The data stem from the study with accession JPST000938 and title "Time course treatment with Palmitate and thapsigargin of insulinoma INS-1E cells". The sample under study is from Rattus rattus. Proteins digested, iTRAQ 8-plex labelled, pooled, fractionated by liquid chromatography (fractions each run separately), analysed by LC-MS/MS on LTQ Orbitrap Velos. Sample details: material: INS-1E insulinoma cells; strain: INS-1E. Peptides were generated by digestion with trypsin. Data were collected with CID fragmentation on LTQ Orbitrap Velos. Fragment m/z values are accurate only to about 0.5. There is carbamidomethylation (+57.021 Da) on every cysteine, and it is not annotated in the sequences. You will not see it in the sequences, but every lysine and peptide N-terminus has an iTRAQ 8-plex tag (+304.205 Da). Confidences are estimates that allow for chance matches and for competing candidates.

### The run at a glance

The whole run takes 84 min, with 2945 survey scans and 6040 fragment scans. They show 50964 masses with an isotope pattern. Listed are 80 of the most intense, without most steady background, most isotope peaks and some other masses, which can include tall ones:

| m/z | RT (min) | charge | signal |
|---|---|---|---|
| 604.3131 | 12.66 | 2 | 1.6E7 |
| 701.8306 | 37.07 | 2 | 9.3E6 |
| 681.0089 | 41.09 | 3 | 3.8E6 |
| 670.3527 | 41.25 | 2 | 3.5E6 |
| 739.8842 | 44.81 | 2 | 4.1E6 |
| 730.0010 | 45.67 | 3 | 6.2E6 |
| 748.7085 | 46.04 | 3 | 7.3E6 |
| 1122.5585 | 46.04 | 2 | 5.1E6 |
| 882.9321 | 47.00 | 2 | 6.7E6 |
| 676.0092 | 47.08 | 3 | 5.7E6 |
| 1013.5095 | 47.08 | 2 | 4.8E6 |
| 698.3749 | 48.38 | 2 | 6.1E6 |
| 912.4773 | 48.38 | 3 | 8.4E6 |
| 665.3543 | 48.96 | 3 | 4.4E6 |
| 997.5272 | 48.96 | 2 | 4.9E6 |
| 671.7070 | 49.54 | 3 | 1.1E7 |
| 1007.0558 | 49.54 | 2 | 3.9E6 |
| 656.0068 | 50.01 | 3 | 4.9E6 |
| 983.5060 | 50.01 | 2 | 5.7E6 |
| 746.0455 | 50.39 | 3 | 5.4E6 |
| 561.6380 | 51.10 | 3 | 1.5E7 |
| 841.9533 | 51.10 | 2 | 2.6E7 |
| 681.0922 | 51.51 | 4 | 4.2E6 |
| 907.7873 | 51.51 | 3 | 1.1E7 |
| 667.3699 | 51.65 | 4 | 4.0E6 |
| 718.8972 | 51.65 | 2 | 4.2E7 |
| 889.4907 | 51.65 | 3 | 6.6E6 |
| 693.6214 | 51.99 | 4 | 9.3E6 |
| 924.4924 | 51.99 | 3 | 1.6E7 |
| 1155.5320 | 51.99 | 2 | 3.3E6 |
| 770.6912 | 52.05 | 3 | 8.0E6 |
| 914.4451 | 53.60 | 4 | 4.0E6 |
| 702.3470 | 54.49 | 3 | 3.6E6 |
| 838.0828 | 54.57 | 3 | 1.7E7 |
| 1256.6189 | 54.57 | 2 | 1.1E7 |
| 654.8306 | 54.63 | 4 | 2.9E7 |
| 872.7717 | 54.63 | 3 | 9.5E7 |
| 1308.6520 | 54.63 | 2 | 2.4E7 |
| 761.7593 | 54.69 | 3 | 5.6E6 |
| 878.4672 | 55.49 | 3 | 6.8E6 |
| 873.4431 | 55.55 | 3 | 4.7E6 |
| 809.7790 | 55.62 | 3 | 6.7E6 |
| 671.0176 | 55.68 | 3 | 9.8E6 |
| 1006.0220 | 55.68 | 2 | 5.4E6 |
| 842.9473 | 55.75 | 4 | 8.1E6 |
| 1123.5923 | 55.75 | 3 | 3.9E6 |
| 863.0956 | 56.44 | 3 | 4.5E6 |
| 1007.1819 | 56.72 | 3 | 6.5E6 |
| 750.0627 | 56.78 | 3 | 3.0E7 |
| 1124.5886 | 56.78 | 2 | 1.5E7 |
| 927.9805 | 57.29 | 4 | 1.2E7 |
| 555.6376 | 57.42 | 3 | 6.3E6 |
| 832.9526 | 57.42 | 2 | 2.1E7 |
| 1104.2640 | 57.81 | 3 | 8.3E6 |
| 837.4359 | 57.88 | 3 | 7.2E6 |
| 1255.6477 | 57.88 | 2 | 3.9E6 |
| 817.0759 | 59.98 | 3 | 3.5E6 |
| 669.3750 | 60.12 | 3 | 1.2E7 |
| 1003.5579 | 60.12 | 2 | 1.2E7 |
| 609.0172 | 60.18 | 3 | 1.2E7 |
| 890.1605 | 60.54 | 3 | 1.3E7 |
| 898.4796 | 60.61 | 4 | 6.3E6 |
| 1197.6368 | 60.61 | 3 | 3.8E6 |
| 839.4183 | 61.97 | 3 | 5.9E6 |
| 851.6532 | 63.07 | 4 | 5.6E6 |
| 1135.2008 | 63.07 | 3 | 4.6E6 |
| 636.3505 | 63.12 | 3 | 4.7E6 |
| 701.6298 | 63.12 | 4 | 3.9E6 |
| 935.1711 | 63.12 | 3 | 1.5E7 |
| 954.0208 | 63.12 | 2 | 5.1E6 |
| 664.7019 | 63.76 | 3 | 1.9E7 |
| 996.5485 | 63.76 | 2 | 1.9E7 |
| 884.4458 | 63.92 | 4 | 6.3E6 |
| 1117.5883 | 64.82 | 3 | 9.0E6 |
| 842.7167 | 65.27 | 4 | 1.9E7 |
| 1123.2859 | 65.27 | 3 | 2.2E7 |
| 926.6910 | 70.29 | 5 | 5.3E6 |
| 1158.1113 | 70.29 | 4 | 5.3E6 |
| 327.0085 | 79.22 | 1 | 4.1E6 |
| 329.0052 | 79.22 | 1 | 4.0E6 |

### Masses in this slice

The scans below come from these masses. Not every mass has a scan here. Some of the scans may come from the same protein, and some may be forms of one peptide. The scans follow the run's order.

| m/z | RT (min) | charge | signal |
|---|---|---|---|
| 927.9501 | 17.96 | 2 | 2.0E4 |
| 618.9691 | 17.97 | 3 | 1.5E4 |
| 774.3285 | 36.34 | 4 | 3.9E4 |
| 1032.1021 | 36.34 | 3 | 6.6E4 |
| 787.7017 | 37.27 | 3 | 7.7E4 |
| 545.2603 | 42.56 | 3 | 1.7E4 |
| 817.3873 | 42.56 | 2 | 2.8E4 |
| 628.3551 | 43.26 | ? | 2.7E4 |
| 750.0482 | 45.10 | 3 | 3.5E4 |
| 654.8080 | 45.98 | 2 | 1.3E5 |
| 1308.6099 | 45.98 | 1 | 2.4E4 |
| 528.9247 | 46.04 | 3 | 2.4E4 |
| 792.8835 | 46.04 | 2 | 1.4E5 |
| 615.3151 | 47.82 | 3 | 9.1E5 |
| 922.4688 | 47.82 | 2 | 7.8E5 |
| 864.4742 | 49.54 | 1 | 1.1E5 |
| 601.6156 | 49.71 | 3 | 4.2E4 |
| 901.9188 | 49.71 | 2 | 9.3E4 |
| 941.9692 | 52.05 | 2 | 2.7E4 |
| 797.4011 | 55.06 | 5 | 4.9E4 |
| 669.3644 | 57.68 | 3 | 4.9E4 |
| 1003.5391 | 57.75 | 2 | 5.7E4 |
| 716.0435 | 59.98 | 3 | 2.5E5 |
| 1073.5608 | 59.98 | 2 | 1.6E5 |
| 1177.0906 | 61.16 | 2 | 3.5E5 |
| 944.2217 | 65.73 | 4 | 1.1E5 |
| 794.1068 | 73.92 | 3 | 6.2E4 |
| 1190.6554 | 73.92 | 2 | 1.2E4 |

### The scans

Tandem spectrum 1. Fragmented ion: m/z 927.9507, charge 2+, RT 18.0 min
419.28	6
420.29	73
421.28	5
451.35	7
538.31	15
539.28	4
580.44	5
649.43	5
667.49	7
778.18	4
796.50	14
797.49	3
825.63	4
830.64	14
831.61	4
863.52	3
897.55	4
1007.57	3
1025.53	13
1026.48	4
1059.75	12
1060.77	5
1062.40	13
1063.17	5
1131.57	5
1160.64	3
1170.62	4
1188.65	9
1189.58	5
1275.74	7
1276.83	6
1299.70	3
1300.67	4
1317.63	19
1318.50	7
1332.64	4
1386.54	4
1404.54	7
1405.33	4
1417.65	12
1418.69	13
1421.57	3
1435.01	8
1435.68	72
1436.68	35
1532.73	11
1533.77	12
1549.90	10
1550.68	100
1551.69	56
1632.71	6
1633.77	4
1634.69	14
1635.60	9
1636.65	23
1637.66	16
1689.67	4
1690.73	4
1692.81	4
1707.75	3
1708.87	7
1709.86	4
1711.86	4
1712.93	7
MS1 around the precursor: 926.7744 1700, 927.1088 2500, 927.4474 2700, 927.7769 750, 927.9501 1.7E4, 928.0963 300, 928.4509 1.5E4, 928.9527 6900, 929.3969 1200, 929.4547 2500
Candidate peptides:
* N[Deamidated]CSETQYESK: 0.98
Source protein: 14-3-3 protein gamma (Ywhag, P61983, Rattus norvegicus)
Peak assignments:
b1 420.29
b1 isotope 421.28
y1 451.35
y2 538.31
y2 isotope 539.28
b2 580.44
b4 796.50
b4 isotope 797.49
y4 830.64
y4 isotope 831.61
b5 897.55
b6-H2O 1007.57
b6 1025.53
b6 isotope 1026.48
y6 1059.75
y6 isotope 1060.77
a7 1160.64
y7 or b7 1188.65
y8 1275.74
y8 isotope 1276.83
b8-H2O 1299.70
b8-NH3 1300.67
b8 1317.63
b8 isotope 1318.50
b9-H2O 1386.54
b9 1404.54
y9-H2O 1417.65
y9-NH3 1418.69
y9 1435.68
y9 isotope 1436.68

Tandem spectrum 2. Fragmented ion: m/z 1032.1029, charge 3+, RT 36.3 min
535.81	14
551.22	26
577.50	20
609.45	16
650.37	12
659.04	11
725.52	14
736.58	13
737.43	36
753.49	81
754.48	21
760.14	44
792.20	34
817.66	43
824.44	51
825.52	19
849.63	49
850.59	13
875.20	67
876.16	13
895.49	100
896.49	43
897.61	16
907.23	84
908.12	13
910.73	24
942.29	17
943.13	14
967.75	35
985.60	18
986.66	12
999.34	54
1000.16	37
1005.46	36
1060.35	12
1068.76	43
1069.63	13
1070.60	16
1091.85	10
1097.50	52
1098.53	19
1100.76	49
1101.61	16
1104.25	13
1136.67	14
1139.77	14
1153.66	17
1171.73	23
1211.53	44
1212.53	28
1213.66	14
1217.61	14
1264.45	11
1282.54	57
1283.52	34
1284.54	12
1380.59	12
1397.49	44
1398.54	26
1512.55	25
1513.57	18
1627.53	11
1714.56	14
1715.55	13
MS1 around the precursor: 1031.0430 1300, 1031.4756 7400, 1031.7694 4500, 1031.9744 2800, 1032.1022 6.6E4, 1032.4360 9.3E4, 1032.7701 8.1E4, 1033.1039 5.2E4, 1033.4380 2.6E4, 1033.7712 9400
Candidate peptides:
* RYEPYGM[Oxidation]YSDDDANSDASSVCSER: 0.99
Source protein: Cytoplasmic linker associated protein 1 (Clasp1, F1LNQ9, Rattus norvegicus)
Peak assignments:
b6^2+ 535.81
y4 551.22
b7^2+ 609.45
y5 650.37
a3 or b9-H2O^2+ 725.52
y6 737.43
b3 753.49
b3 isotope 754.48
b10^2+ 792.20
y7 824.44
y7 isotope 825.52
b11^2+ 849.63
y8 895.49
y8 isotope 896.49
b12^2+ 907.23
a5 985.60
b14^2+ 999.34
b6 1070.60
y10 1097.50
y10 isotope 1098.53
b16^2+ 1100.76
y21^2+ 1171.73
y11 1211.53
y11 isotope 1212.53
b7 1217.61
y12 1282.54
y12 isotope 1283.52
y13-NH3 or b8 1380.59
y13 1397.49
y13 isotope 1398.54
y14 1512.55
y14 isotope 1513.57
y15 1627.53
y16 1714.56
y16 isotope 1715.55

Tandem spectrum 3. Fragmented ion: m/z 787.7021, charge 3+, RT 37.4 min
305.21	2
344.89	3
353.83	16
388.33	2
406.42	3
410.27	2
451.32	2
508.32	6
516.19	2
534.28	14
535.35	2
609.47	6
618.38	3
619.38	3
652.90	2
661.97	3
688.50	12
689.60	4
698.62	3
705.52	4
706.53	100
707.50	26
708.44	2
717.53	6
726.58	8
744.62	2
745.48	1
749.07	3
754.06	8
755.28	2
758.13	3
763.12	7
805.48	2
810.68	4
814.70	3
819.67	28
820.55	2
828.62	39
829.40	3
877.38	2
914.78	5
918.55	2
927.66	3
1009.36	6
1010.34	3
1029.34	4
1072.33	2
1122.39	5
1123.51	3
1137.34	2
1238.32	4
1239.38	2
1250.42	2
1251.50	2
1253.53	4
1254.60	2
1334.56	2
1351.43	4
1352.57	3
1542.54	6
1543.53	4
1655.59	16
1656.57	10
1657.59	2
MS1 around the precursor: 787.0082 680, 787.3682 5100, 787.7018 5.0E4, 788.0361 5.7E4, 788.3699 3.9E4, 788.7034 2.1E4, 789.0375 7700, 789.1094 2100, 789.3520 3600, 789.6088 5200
Candidate peptides: no reliable match

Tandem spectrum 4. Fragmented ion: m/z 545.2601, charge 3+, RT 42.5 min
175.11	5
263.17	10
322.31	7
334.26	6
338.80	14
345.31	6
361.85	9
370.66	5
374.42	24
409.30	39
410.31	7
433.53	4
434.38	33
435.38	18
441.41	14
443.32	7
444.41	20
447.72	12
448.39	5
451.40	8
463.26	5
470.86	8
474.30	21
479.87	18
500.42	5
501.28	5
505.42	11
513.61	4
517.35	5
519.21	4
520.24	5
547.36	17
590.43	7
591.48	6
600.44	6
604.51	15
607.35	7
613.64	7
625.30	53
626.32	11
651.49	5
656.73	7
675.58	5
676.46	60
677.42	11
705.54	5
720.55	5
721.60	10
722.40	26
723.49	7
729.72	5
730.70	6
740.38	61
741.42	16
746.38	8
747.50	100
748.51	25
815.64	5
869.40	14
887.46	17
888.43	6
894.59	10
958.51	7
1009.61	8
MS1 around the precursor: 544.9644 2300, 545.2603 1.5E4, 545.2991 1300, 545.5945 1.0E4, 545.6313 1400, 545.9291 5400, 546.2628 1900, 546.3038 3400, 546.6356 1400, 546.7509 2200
Candidate peptides:
* EIEAFDSESM[Oxidation]R: 0.99
Source protein: Serine/threonine-protein kinase TAO1 (Taok1, O88664, Rattus norvegicus)
Peak assignments:
y1 175.11
y2 322.31
b3^2+ 338.80
y6-H2O^2+ 361.85
y6^2+ 370.66
b4^2+ 374.42
y3 409.30
y3 isotope 410.31
b1 434.38
y7^2+ 444.41
b5^2+ 447.72
y8-H2O^2+ 470.86
y8^2+ 479.87
b6^2+ 505.42
y4-H2O 520.24
b2 547.36
b8-H2O^2+ 604.51
y5-H2O 607.35
y5 625.30
y5 isotope 626.32
b3 676.46
b3 isotope 677.42
b10-H2O^2+ 721.60
y6-H2O 722.40
y6-H2O isotope 723.49
y6 740.38
y6 isotope 741.42
b4 747.50
b4 isotope 748.51
y7-H2O 869.40
y7 887.46
y7 isotope 888.43
b5 894.59
y8 958.51
b6 1009.61

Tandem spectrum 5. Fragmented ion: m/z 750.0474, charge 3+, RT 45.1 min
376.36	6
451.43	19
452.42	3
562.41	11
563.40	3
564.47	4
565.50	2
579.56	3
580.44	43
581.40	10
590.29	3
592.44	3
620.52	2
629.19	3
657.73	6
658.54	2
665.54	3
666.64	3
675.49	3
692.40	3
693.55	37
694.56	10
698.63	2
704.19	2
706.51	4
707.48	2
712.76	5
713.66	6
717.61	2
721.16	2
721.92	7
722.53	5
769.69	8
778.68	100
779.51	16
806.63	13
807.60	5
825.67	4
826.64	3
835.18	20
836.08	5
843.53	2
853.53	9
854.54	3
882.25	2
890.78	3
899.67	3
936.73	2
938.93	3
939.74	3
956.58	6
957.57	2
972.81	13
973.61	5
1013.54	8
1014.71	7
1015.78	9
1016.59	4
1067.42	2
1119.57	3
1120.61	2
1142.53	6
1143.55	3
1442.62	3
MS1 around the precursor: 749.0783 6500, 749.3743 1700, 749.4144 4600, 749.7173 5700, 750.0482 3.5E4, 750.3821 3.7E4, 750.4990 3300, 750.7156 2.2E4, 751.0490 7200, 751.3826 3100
Candidate peptides:
* ATDNFCEDGQLIEK: 0.99
Source protein: Pseudouridylate synthase TRUB2, mitochondrial (Trub2, Q5XFW2, Rattus norvegicus)
Peak assignments:
b1 376.36
y1 451.43
y1 isotope 452.42
y2-H2O 562.41
a3 564.47
y2 580.44
y2 isotope 581.40
b3 592.44
y3-H2O 675.49
y3 693.55
y3 isotope 694.56
b4 706.51
b4 isotope 707.48
b10^2+ 721.92
b11-H2O^2+ 769.69
b11^2+ 778.68
y4 806.63
y4 isotope 807.60
b12^2+ 835.18
b5 853.53
b5 isotope 854.54
b13^2+ 899.67
b6 1013.54
b7 1142.53
b7 isotope 1143.55
b10 1442.62

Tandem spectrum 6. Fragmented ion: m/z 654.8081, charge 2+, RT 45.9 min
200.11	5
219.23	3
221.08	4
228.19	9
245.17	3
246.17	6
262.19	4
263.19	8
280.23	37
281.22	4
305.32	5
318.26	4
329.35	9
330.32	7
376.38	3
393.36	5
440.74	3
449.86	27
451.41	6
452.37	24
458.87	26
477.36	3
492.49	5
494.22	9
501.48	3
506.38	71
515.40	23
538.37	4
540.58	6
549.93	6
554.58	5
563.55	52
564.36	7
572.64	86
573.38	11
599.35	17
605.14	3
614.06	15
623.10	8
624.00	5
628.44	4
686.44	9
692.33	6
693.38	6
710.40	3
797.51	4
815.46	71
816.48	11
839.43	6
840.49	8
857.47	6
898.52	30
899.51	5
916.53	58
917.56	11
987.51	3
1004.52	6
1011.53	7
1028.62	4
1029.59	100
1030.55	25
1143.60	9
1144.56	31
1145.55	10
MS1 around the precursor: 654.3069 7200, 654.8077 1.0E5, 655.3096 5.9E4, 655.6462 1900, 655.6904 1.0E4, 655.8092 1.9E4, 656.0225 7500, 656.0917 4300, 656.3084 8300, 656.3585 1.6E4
Candidate peptides:
* M[Oxidation]M[Oxidation]SETLNF: 0.99
Source protein: Carboxypeptidase E (Cpe, P15087, Rattus norvegicus)
Peak assignments:
y2-H2O 262.19
y2-NH3 263.19
y2 280.23
y3 393.36
b1 452.37
y4-NH3 477.36
y4 494.22
b2 599.35
b3 686.44
y6-H2O 692.33
y6 710.40
b4-H2O 797.51
b4 815.46
b4 isotope 816.48
y7-H2O 839.43
y7-NH3 840.49
y7 857.47
b5-H2O 898.52
b5-H2O isotope 899.51
b5 916.53
b5 isotope 917.56
b6-H2O 1011.53
b6 1029.59
b6 isotope 1030.55
b7 1143.60

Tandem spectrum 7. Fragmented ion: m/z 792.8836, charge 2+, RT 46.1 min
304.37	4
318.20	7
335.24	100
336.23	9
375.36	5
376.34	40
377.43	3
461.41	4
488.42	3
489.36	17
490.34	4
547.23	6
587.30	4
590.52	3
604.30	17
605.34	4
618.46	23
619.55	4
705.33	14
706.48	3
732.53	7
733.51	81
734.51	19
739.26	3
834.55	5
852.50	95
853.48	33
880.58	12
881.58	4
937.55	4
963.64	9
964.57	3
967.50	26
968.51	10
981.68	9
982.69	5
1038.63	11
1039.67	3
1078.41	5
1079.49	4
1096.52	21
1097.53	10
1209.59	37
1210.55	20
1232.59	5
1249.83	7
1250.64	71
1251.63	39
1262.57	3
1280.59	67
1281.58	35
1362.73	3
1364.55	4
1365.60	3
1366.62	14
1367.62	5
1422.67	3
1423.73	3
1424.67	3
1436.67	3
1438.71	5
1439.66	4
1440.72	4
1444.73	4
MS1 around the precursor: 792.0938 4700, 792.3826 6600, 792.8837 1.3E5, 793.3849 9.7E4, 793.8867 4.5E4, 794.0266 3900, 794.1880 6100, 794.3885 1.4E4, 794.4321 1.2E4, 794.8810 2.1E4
Candidate peptides:
* ALEDFTGPDCR: 0.99
Source protein: MIA SH3 domain ER export factor 3 (Mia3, A0ABK0LMS4, Rattus norvegicus)
Peak assignments:
y2-NH3 318.20
y2 335.24
b1 376.34
b1 isotope 377.43
a2 461.41
b2 489.36
b2 isotope 490.34
y4 547.23
y5-NH3 587.30
a3 590.52
y5 604.30
b3 618.46
b3 isotope 619.55
y6 705.33
y6 isotope 706.48
b4 733.51
b4 isotope 734.51
y7-H2O 834.55
y7 852.50
y7 isotope 853.48
b5 880.58
b5 isotope 881.58
b6-H2O 963.64
b6-H2O isotope 964.57
y8 967.50
y8 isotope 968.51
b6 981.68
b6 isotope 982.69
b7 1038.63
b7 isotope 1039.67
y9-H2O 1078.41
y9 1096.52
y9 isotope 1097.53
y10 1209.59
y10 isotope 1210.55
b9 1250.64
b9 isotope 1251.63

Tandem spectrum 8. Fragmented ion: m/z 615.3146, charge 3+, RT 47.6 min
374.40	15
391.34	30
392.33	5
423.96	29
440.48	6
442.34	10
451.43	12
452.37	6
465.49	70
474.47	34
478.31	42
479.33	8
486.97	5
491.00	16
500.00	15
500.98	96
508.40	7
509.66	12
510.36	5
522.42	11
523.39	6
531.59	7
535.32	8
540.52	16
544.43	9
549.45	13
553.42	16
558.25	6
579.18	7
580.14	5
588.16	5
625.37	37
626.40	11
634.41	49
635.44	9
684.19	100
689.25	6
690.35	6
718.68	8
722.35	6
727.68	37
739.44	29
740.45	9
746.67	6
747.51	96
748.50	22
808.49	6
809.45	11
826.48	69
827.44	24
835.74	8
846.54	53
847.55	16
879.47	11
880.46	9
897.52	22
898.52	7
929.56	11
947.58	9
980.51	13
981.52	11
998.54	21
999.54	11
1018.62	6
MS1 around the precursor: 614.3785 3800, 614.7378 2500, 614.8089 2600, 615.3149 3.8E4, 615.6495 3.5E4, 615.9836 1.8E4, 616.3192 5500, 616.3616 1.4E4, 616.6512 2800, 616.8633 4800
Candidate peptides:
* DDVIVTASNFSSER: 0.99
Source protein: GTP-binding protein 1 (Gtpbp1, D2XV59, Rattus norvegicus)
Peak assignments:
y3 391.34
b6^2+ 474.47
y4 478.31
y4 isotope 479.33
y9^2+ 500.00
b7-H2O^2+ 500.98
b2 535.32
y10-H2O^2+ 540.52
b8-H2O^2+ 544.43
y10^2+ 549.45
b8^2+ 553.42
y5 625.37
y5 isotope 626.40
b3 634.41
b3 isotope 635.44
b10^2+ 684.19
b11-H2O^2+ 718.68
y6-NH3 722.35
b11^2+ 727.68
y6 739.44
y6 isotope 740.45
b4 747.51
b4 isotope 748.50
y7-H2O 808.49
y7-NH3 809.45
y7 826.48
y7 isotope 827.44
b13^2+ 835.74
b5 846.54
b5 isotope 847.55
y8-H2O 879.47
y8 897.52
y8 isotope 898.52
b6 947.58
y9-H2O 980.51
y9 998.54
y9 isotope 999.54
b7 1018.62

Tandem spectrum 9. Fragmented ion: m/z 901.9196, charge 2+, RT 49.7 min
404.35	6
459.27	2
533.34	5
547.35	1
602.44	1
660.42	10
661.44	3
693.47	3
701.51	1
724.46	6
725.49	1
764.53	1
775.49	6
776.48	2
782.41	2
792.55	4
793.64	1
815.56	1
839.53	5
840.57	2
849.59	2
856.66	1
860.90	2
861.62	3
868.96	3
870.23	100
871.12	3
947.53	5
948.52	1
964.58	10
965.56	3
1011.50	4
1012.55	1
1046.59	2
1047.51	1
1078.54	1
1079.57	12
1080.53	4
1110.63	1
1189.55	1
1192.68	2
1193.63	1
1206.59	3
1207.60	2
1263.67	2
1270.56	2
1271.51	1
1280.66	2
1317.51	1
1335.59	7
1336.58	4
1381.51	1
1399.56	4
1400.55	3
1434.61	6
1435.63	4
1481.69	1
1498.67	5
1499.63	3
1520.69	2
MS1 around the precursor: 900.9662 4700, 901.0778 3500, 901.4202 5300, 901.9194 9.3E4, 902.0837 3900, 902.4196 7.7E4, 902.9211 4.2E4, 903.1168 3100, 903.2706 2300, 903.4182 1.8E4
Candidate peptides:
* VECVGDDIAW[Dioxidation]M[Oxidation]R: 0.90
Source protein: Phosphoenolpyruvate carboxykinase [GTP], mitochondrial (Pck2, F1LQJ7, Rattus norvegicus)
Peak assignments:
b1 404.35
b2 533.34
b3 693.47
y5 724.46
y5 isotope 725.49
b4-NH3 775.49
b4-NH3 isotope 776.48
b4 792.55
b4 isotope 793.64
y6 839.53
y6 isotope 840.57
b6-NH3 947.53
b6-NH3 isotope 948.52
b6 964.58
b6 isotope 965.56
y8 1011.50
y8 isotope 1012.55
b7 1079.57
b7 isotope 1080.53
b8 1192.68
b8 isotope 1193.63
b9 1263.67
y10 1270.56
y10 isotope 1271.51
y11 1399.56
y11 isotope 1400.55

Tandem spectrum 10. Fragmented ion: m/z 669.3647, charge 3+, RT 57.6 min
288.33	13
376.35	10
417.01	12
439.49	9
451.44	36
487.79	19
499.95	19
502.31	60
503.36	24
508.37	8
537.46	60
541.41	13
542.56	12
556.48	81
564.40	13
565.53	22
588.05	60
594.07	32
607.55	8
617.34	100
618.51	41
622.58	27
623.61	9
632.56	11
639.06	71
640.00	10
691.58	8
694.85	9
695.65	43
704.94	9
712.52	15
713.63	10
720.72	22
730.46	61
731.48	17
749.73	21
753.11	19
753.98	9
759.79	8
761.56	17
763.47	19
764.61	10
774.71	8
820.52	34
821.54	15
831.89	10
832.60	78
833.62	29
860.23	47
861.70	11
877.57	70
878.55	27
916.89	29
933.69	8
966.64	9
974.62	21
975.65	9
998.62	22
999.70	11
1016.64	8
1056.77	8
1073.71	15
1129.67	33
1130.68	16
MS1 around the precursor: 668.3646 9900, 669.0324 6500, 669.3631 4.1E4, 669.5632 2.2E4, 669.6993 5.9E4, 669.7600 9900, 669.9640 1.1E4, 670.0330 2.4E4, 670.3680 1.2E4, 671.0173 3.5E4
Candidate peptides:
* VVEEAPSIFLDPETR: 0.99
Source protein: Propionyl-CoA carboxylase alpha chain, mitochondrial (Pcca, P14882, Rattus norvegicus)
Peak assignments:
a1 376.35
y7^2+ 439.49
b7-H2O^2+ 499.95
y4 502.31
b8-H2O^2+ 556.48
b8^2+ 565.53
y10^2+ 588.05
y5 617.34
y5 isotope 618.51
b3 632.56
b9^2+ 639.06
b10^2+ 695.65
y6 730.46
y6 isotope 731.48
b11^2+ 753.11
b4 761.56
b5 832.60
b5 isotope 833.62
y7 877.57
y7 isotope 878.55
b7-H2O 998.62
b7-H2O isotope 999.70
b7 1016.64
b8 1129.67
b8 isotope 1130.68

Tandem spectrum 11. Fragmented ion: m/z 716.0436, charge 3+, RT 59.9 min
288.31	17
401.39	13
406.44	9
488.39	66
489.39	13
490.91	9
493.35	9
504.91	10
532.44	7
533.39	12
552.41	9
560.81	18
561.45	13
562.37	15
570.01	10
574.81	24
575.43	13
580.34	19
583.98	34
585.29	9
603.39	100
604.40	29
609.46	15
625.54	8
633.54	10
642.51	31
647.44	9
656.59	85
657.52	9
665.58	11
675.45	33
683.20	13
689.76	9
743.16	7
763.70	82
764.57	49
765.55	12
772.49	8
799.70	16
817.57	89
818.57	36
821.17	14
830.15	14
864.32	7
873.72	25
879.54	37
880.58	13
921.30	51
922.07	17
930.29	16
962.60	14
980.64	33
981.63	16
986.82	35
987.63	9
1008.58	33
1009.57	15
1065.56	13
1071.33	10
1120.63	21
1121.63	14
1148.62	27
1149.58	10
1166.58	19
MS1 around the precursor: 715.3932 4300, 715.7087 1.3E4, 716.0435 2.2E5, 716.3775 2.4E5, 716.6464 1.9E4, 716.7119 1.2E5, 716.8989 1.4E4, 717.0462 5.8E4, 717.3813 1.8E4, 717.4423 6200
Candidate peptides:
* TSSIADEGTYTLDSILR: 0.99
Source protein: Unconventional myosin-Va (Myo5a, A0A8I5ZJ51, Rattus norvegicus)
Peak assignments:
y2 288.31
y3 401.39
b1 406.44
y4 488.39
y4 isotope 489.39
y8^2+ 490.91
b2 493.35
y9-H2O^2+ 532.44
b8^2+ 533.39
a3 552.41
b3-H2O 562.37
y10^2+ 570.01
b9-H2O^2+ 574.81
b3 580.34
b9^2+ 583.98
y5 603.39
y5 isotope 604.40
y11-H2O^2+ 625.54
b10-H2O^2+ 656.59
b10^2+ 665.58
b4-H2O 675.45
b12-H2O^2+ 763.70
b12^2+ 772.49
y7 817.57
y7 isotope 818.57
b13-H2O^2+ 821.17
b13^2+ 830.15
b14-H2O^2+ 864.32
b14^2+ 873.72
b6 879.54
b6 isotope 880.58
b15-H2O^2+ 921.30
b15^2+ 930.29
y8-H2O 962.60
y8 980.64
y8 isotope 981.63
b16^2+ 986.82
b7 1008.58
b7 isotope 1009.57
b8 1065.56
y10-H2O 1120.63
y10-H2O isotope 1121.63
b9-H2O 1148.62
b9-H2O isotope 1149.58
b9 1166.58

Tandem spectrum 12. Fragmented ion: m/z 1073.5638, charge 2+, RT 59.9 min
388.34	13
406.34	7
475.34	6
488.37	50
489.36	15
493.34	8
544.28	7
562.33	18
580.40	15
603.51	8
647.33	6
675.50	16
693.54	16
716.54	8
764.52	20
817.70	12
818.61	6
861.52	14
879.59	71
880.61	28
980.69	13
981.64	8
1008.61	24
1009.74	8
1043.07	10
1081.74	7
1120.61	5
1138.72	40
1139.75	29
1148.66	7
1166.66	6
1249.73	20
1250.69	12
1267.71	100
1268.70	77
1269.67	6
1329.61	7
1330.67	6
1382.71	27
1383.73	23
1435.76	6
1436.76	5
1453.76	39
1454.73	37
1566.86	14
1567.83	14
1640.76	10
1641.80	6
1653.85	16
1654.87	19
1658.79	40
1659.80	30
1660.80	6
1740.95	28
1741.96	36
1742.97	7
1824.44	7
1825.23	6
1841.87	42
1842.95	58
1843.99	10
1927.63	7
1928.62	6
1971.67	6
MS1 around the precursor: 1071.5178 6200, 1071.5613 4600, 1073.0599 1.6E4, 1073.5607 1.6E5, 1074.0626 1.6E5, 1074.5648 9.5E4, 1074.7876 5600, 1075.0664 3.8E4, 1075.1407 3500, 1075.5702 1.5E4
Same neutral mass as scan 11, in a different charge state and at about the same time. Recurring here: scan 11's b3, b6, b7, b9, y4, y5, y7 and y8.
Candidate peptides:
* TSSIADEGTYTLDSILR: 0.99
Source protein: Unconventional myosin-Va (Myo5a, A0A8I5ZJ51, Rattus norvegicus)
Peak assignments:
b1 406.34
b2-H2O 475.34
y4 488.37
y4 isotope 489.36
b2 493.34
b3-H2O 562.33
b3 580.40
y5 603.51
b4-H2O 675.50
b4 693.54
y6 716.54
b5 764.52
y7 817.70
y7 isotope 818.61
b6-H2O 861.52
b6 879.59
b6 isotope 880.61
y8 980.69
y8 isotope 981.64
b7 1008.61
b7 isotope 1009.74
y9 1081.74
y10-H2O 1120.61
y10 1138.72
y10 isotope 1139.75
b9-H2O 1148.66
b9 1166.66
y11-H2O 1249.73
y11 1267.71
y11 isotope 1268.70
b10 1329.61
b10 isotope 1330.67
y12 1382.71
y12 isotope 1383.73
y13-H2O 1435.76
y13 1453.76
y13 isotope 1454.73
y14 1566.86
y14 isotope 1567.83
b13-H2O 1640.76
b13-H2O isotope 1641.80
y15 1653.85
y15 isotope 1654.87
b13 1658.79
b13 isotope 1659.80
y16 1740.95
y16 isotope 1741.96

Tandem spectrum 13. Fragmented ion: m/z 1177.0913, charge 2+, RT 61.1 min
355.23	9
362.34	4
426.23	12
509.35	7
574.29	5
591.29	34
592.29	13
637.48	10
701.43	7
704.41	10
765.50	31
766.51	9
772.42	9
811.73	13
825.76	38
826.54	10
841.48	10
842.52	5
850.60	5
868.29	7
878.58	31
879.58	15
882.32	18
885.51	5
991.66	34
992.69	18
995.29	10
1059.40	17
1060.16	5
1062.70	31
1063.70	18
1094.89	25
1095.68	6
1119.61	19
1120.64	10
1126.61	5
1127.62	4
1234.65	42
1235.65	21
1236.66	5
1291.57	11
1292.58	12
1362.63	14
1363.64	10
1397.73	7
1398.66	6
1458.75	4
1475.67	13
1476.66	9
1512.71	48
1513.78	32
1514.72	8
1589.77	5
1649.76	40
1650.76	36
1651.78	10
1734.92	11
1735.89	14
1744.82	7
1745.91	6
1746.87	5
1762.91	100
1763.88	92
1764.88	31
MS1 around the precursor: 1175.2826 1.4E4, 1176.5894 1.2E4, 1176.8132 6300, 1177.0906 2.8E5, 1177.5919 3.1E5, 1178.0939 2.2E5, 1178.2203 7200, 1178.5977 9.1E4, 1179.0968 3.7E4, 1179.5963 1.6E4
Candidate peptides: not identified

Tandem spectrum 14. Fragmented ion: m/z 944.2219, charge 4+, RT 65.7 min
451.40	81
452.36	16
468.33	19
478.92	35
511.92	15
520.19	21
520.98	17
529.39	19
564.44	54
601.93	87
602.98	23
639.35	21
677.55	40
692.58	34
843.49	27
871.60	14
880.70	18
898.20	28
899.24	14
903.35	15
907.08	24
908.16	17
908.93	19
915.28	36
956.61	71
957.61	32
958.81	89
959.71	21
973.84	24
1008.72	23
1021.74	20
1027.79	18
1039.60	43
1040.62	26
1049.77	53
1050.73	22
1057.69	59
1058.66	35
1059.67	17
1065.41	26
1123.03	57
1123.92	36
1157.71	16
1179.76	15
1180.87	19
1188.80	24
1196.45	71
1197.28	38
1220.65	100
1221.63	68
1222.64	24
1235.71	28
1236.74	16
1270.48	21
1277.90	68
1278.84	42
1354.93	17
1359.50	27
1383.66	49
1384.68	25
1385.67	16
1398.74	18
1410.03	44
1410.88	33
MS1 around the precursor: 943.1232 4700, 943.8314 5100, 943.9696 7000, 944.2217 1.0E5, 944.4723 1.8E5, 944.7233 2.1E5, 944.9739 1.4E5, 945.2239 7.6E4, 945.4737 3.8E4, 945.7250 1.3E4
Candidate peptides:
* YM[Oxidation]NNITYYFDNVSSTEIYSVDQELLK: 0.99
Source protein: La ribonucleoprotein 1, translational regulator (Larp1, A0A8I6GJC3, Rattus norvegicus)
Peak assignments:
y1 451.40
y1 isotope 452.36
b1 468.33
y2 564.44
y3 677.55
b4 843.49
y13^2+ 915.28
b5 956.61
b5 isotope 957.61
y14^2+ 958.81
b13^2+ 973.84
b6-H2O 1039.60
b6-H2O isotope 1040.62
y6 1049.77
y6 isotope 1050.73
b6 1057.69
b6 isotope 1058.66
y16^2+ 1065.41
y17^2+ or b16-H2O^2+ 1123.03
b17-H2O^2+ 1179.76
b17^2+ 1188.80
y18^2+ 1196.45
b7 1220.65
b7 isotope 1221.63
y8 1235.71
y8 isotope 1236.74
b18^2+ 1270.48
y19^2+ 1277.90
y20^2+ 1359.50
b8 1383.66
b8 isotope 1384.68
y9 1398.74
y21^2+ 1410.03

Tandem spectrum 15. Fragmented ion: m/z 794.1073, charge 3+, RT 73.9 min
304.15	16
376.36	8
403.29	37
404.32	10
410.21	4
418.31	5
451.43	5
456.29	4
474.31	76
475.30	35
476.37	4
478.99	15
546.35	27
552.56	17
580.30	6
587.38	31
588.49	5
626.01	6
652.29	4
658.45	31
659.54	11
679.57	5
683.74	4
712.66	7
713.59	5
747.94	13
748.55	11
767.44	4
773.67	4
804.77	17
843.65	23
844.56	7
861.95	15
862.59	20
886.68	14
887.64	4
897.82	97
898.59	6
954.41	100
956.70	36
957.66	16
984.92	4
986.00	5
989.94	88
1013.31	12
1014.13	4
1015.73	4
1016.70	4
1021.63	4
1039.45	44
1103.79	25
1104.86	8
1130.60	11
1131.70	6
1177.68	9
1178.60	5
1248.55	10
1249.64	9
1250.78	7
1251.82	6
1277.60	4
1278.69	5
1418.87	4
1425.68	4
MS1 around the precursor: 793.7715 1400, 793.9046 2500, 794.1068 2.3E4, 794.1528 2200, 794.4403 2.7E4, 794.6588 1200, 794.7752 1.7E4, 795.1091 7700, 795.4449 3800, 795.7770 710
Candidate peptides:
* AVAPSIIFFDELDALAVER: 0.99
Source protein: AFG2 AAA ATPase homolog A (Afg2a, A0A8I6A2A6, Rattus norvegicus)
Peak assignments:
y2 304.15
b1 376.36
y3 403.29
y3 isotope 404.32
y4-H2O 456.29
y4 474.31
b7^2+ 478.99
b3 546.35
b8^2+ 552.56
y5 587.38
y5 isotope 588.49
b9^2+ 626.01
y6 658.45
y6 isotope 659.54
b10^2+ 683.74
b11^2+ 747.94
y7 773.67
b12^2+ 804.77
b6 843.65
b6 isotope 844.56
b13^2+ 861.95
y8 886.68
y8 isotope 887.64
b14^2+ 897.82
b15^2+ 954.41
b7 956.70
b7 isotope 957.66
b16^2+ 989.94
y9 1015.73
b17^2+ 1039.45
b8 or b18^2+ 1103.79
y10 1130.60
y10 isotope 1131.70
y11 1277.60

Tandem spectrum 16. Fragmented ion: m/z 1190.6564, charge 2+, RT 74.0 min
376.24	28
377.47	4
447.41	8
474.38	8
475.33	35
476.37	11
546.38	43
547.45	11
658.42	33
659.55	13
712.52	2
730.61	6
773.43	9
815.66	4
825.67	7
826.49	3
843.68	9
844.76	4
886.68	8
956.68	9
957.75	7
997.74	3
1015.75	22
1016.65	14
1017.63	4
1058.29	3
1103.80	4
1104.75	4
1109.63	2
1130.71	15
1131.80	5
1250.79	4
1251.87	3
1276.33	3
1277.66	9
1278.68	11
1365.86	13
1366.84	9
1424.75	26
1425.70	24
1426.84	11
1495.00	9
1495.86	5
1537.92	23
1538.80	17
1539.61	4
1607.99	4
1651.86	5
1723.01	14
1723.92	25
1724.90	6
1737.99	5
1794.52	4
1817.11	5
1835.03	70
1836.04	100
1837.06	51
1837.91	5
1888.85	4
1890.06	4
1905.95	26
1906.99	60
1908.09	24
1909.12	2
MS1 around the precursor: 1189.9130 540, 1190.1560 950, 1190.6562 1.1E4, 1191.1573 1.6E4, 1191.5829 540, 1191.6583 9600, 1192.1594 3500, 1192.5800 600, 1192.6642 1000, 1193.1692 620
The same neutral mass as scan 15, at another charge and at about the same time. The peaks in common include scan 15's b7, y4, y6, y7, y8, y9, y10 and y11.
Candidate peptides:
* AVAPSIIFFDELDALAVER: 0.99
Source protein: AFG2 AAA ATPase homolog A (Afg2a, A0A8I6A2A6, Rattus norvegicus)
Peak assignments:
b1 376.24
a2 447.41
y4 474.38
b2 475.33
b2 isotope 476.37
b3 546.38
b3 isotope 547.45
y6 658.42
y6 isotope 659.55
b5-H2O 712.52
b5 730.61
y7 773.43
a6 815.66
b6-H2O 825.67
b6-H2O isotope 826.49
b6 843.68
b6 isotope 844.76
y8 886.68
b7 956.68
b7 isotope 957.75
y9 1015.75
y9 isotope 1016.65
b8 1103.80
y10 1130.71
y10 isotope 1131.80
b9 1250.79
b9 isotope 1251.87
y11 1277.66
b10 1365.86
b10 isotope 1366.84
y12 1424.75
y12 isotope 1425.70
b11 1495.00
b11 isotope 1495.86
y13 1537.92
y13 isotope 1538.80
b12 1607.99
b13 1723.01
y15 1737.99
y16-H2O 1817.11
y16 1835.03
y17 1905.95
b15 1906.99
b15 isotope 1908.09

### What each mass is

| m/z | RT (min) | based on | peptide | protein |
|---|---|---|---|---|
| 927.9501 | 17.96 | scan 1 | N[Deamidated]CSETQYESK | Ywhag |
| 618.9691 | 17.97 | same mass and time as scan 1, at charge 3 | N[Deamidated]CSETQYESK | Ywhag |
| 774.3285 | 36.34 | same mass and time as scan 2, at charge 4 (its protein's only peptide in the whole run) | RYEPYGM[Oxidation]YSDDDANSDASSVCSER | Clasp1 (rests on one peptide) |
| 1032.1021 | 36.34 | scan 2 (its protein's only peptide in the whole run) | RYEPYGM[Oxidation]YSDDDANSDASSVCSER | Clasp1 (rests on one peptide) |
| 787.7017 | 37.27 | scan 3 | no label | - |
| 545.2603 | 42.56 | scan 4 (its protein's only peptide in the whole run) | EIEAFDSESM[Oxidation]R | Taok1 (rests on one peptide) |
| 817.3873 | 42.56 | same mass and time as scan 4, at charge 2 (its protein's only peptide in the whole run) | EIEAFDSESM[Oxidation]R | Taok1 (rests on one peptide) |
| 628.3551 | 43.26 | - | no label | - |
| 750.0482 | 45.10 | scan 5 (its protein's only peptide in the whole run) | ATDNFCEDGQLIEK | Trub2 (rests on one peptide) |
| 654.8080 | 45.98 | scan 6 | M[Oxidation]M[Oxidation]SETLNF | Cpe |
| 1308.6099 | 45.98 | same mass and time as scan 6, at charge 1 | M[Oxidation]M[Oxidation]SETLNF | Cpe |
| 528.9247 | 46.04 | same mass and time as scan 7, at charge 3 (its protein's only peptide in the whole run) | ALEDFTGPDCR | Mia3 (rests on one peptide) |
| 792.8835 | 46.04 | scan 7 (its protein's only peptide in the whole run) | ALEDFTGPDCR | Mia3 (rests on one peptide) |
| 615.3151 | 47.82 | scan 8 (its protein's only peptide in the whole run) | DDVIVTASNFSSER | Gtpbp1 (rests on one peptide) |
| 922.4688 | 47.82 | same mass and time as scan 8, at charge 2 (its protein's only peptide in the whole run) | DDVIVTASNFSSER | Gtpbp1 (rests on one peptide) |
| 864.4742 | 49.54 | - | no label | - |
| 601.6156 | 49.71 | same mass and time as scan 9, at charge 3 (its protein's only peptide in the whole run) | VECVGDDIAW[Dioxidation]M[Oxidation]R | Pck2 (rests on one peptide) |
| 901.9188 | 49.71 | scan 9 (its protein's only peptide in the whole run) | VECVGDDIAW[Dioxidation]M[Oxidation]R | Pck2 (rests on one peptide) |
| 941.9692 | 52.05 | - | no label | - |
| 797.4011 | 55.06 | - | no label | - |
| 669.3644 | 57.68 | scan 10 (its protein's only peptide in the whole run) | VVEEAPSIFLDPETR | Pcca (rests on one peptide) |
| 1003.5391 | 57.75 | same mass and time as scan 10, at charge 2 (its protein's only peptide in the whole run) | VVEEAPSIFLDPETR | Pcca (rests on one peptide) |
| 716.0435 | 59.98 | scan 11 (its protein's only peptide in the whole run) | TSSIADEGTYTLDSILR | Myo5a (rests on one peptide) |
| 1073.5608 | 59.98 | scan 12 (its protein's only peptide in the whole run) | TSSIADEGTYTLDSILR | Myo5a (rests on one peptide) |
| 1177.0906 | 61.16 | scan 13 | no label | - |
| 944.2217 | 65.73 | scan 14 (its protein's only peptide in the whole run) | YM[Oxidation]NNITYYFDNVSSTEIYSVDQELLK | Larp1 (rests on one peptide) |
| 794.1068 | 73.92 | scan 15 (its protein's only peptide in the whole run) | AVAPSIIFFDELDALAVER | Afg2a (rests on one peptide) |
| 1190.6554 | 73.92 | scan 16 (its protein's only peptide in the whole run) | AVAPSIIFFDELDALAVER | Afg2a (rests on one peptide) |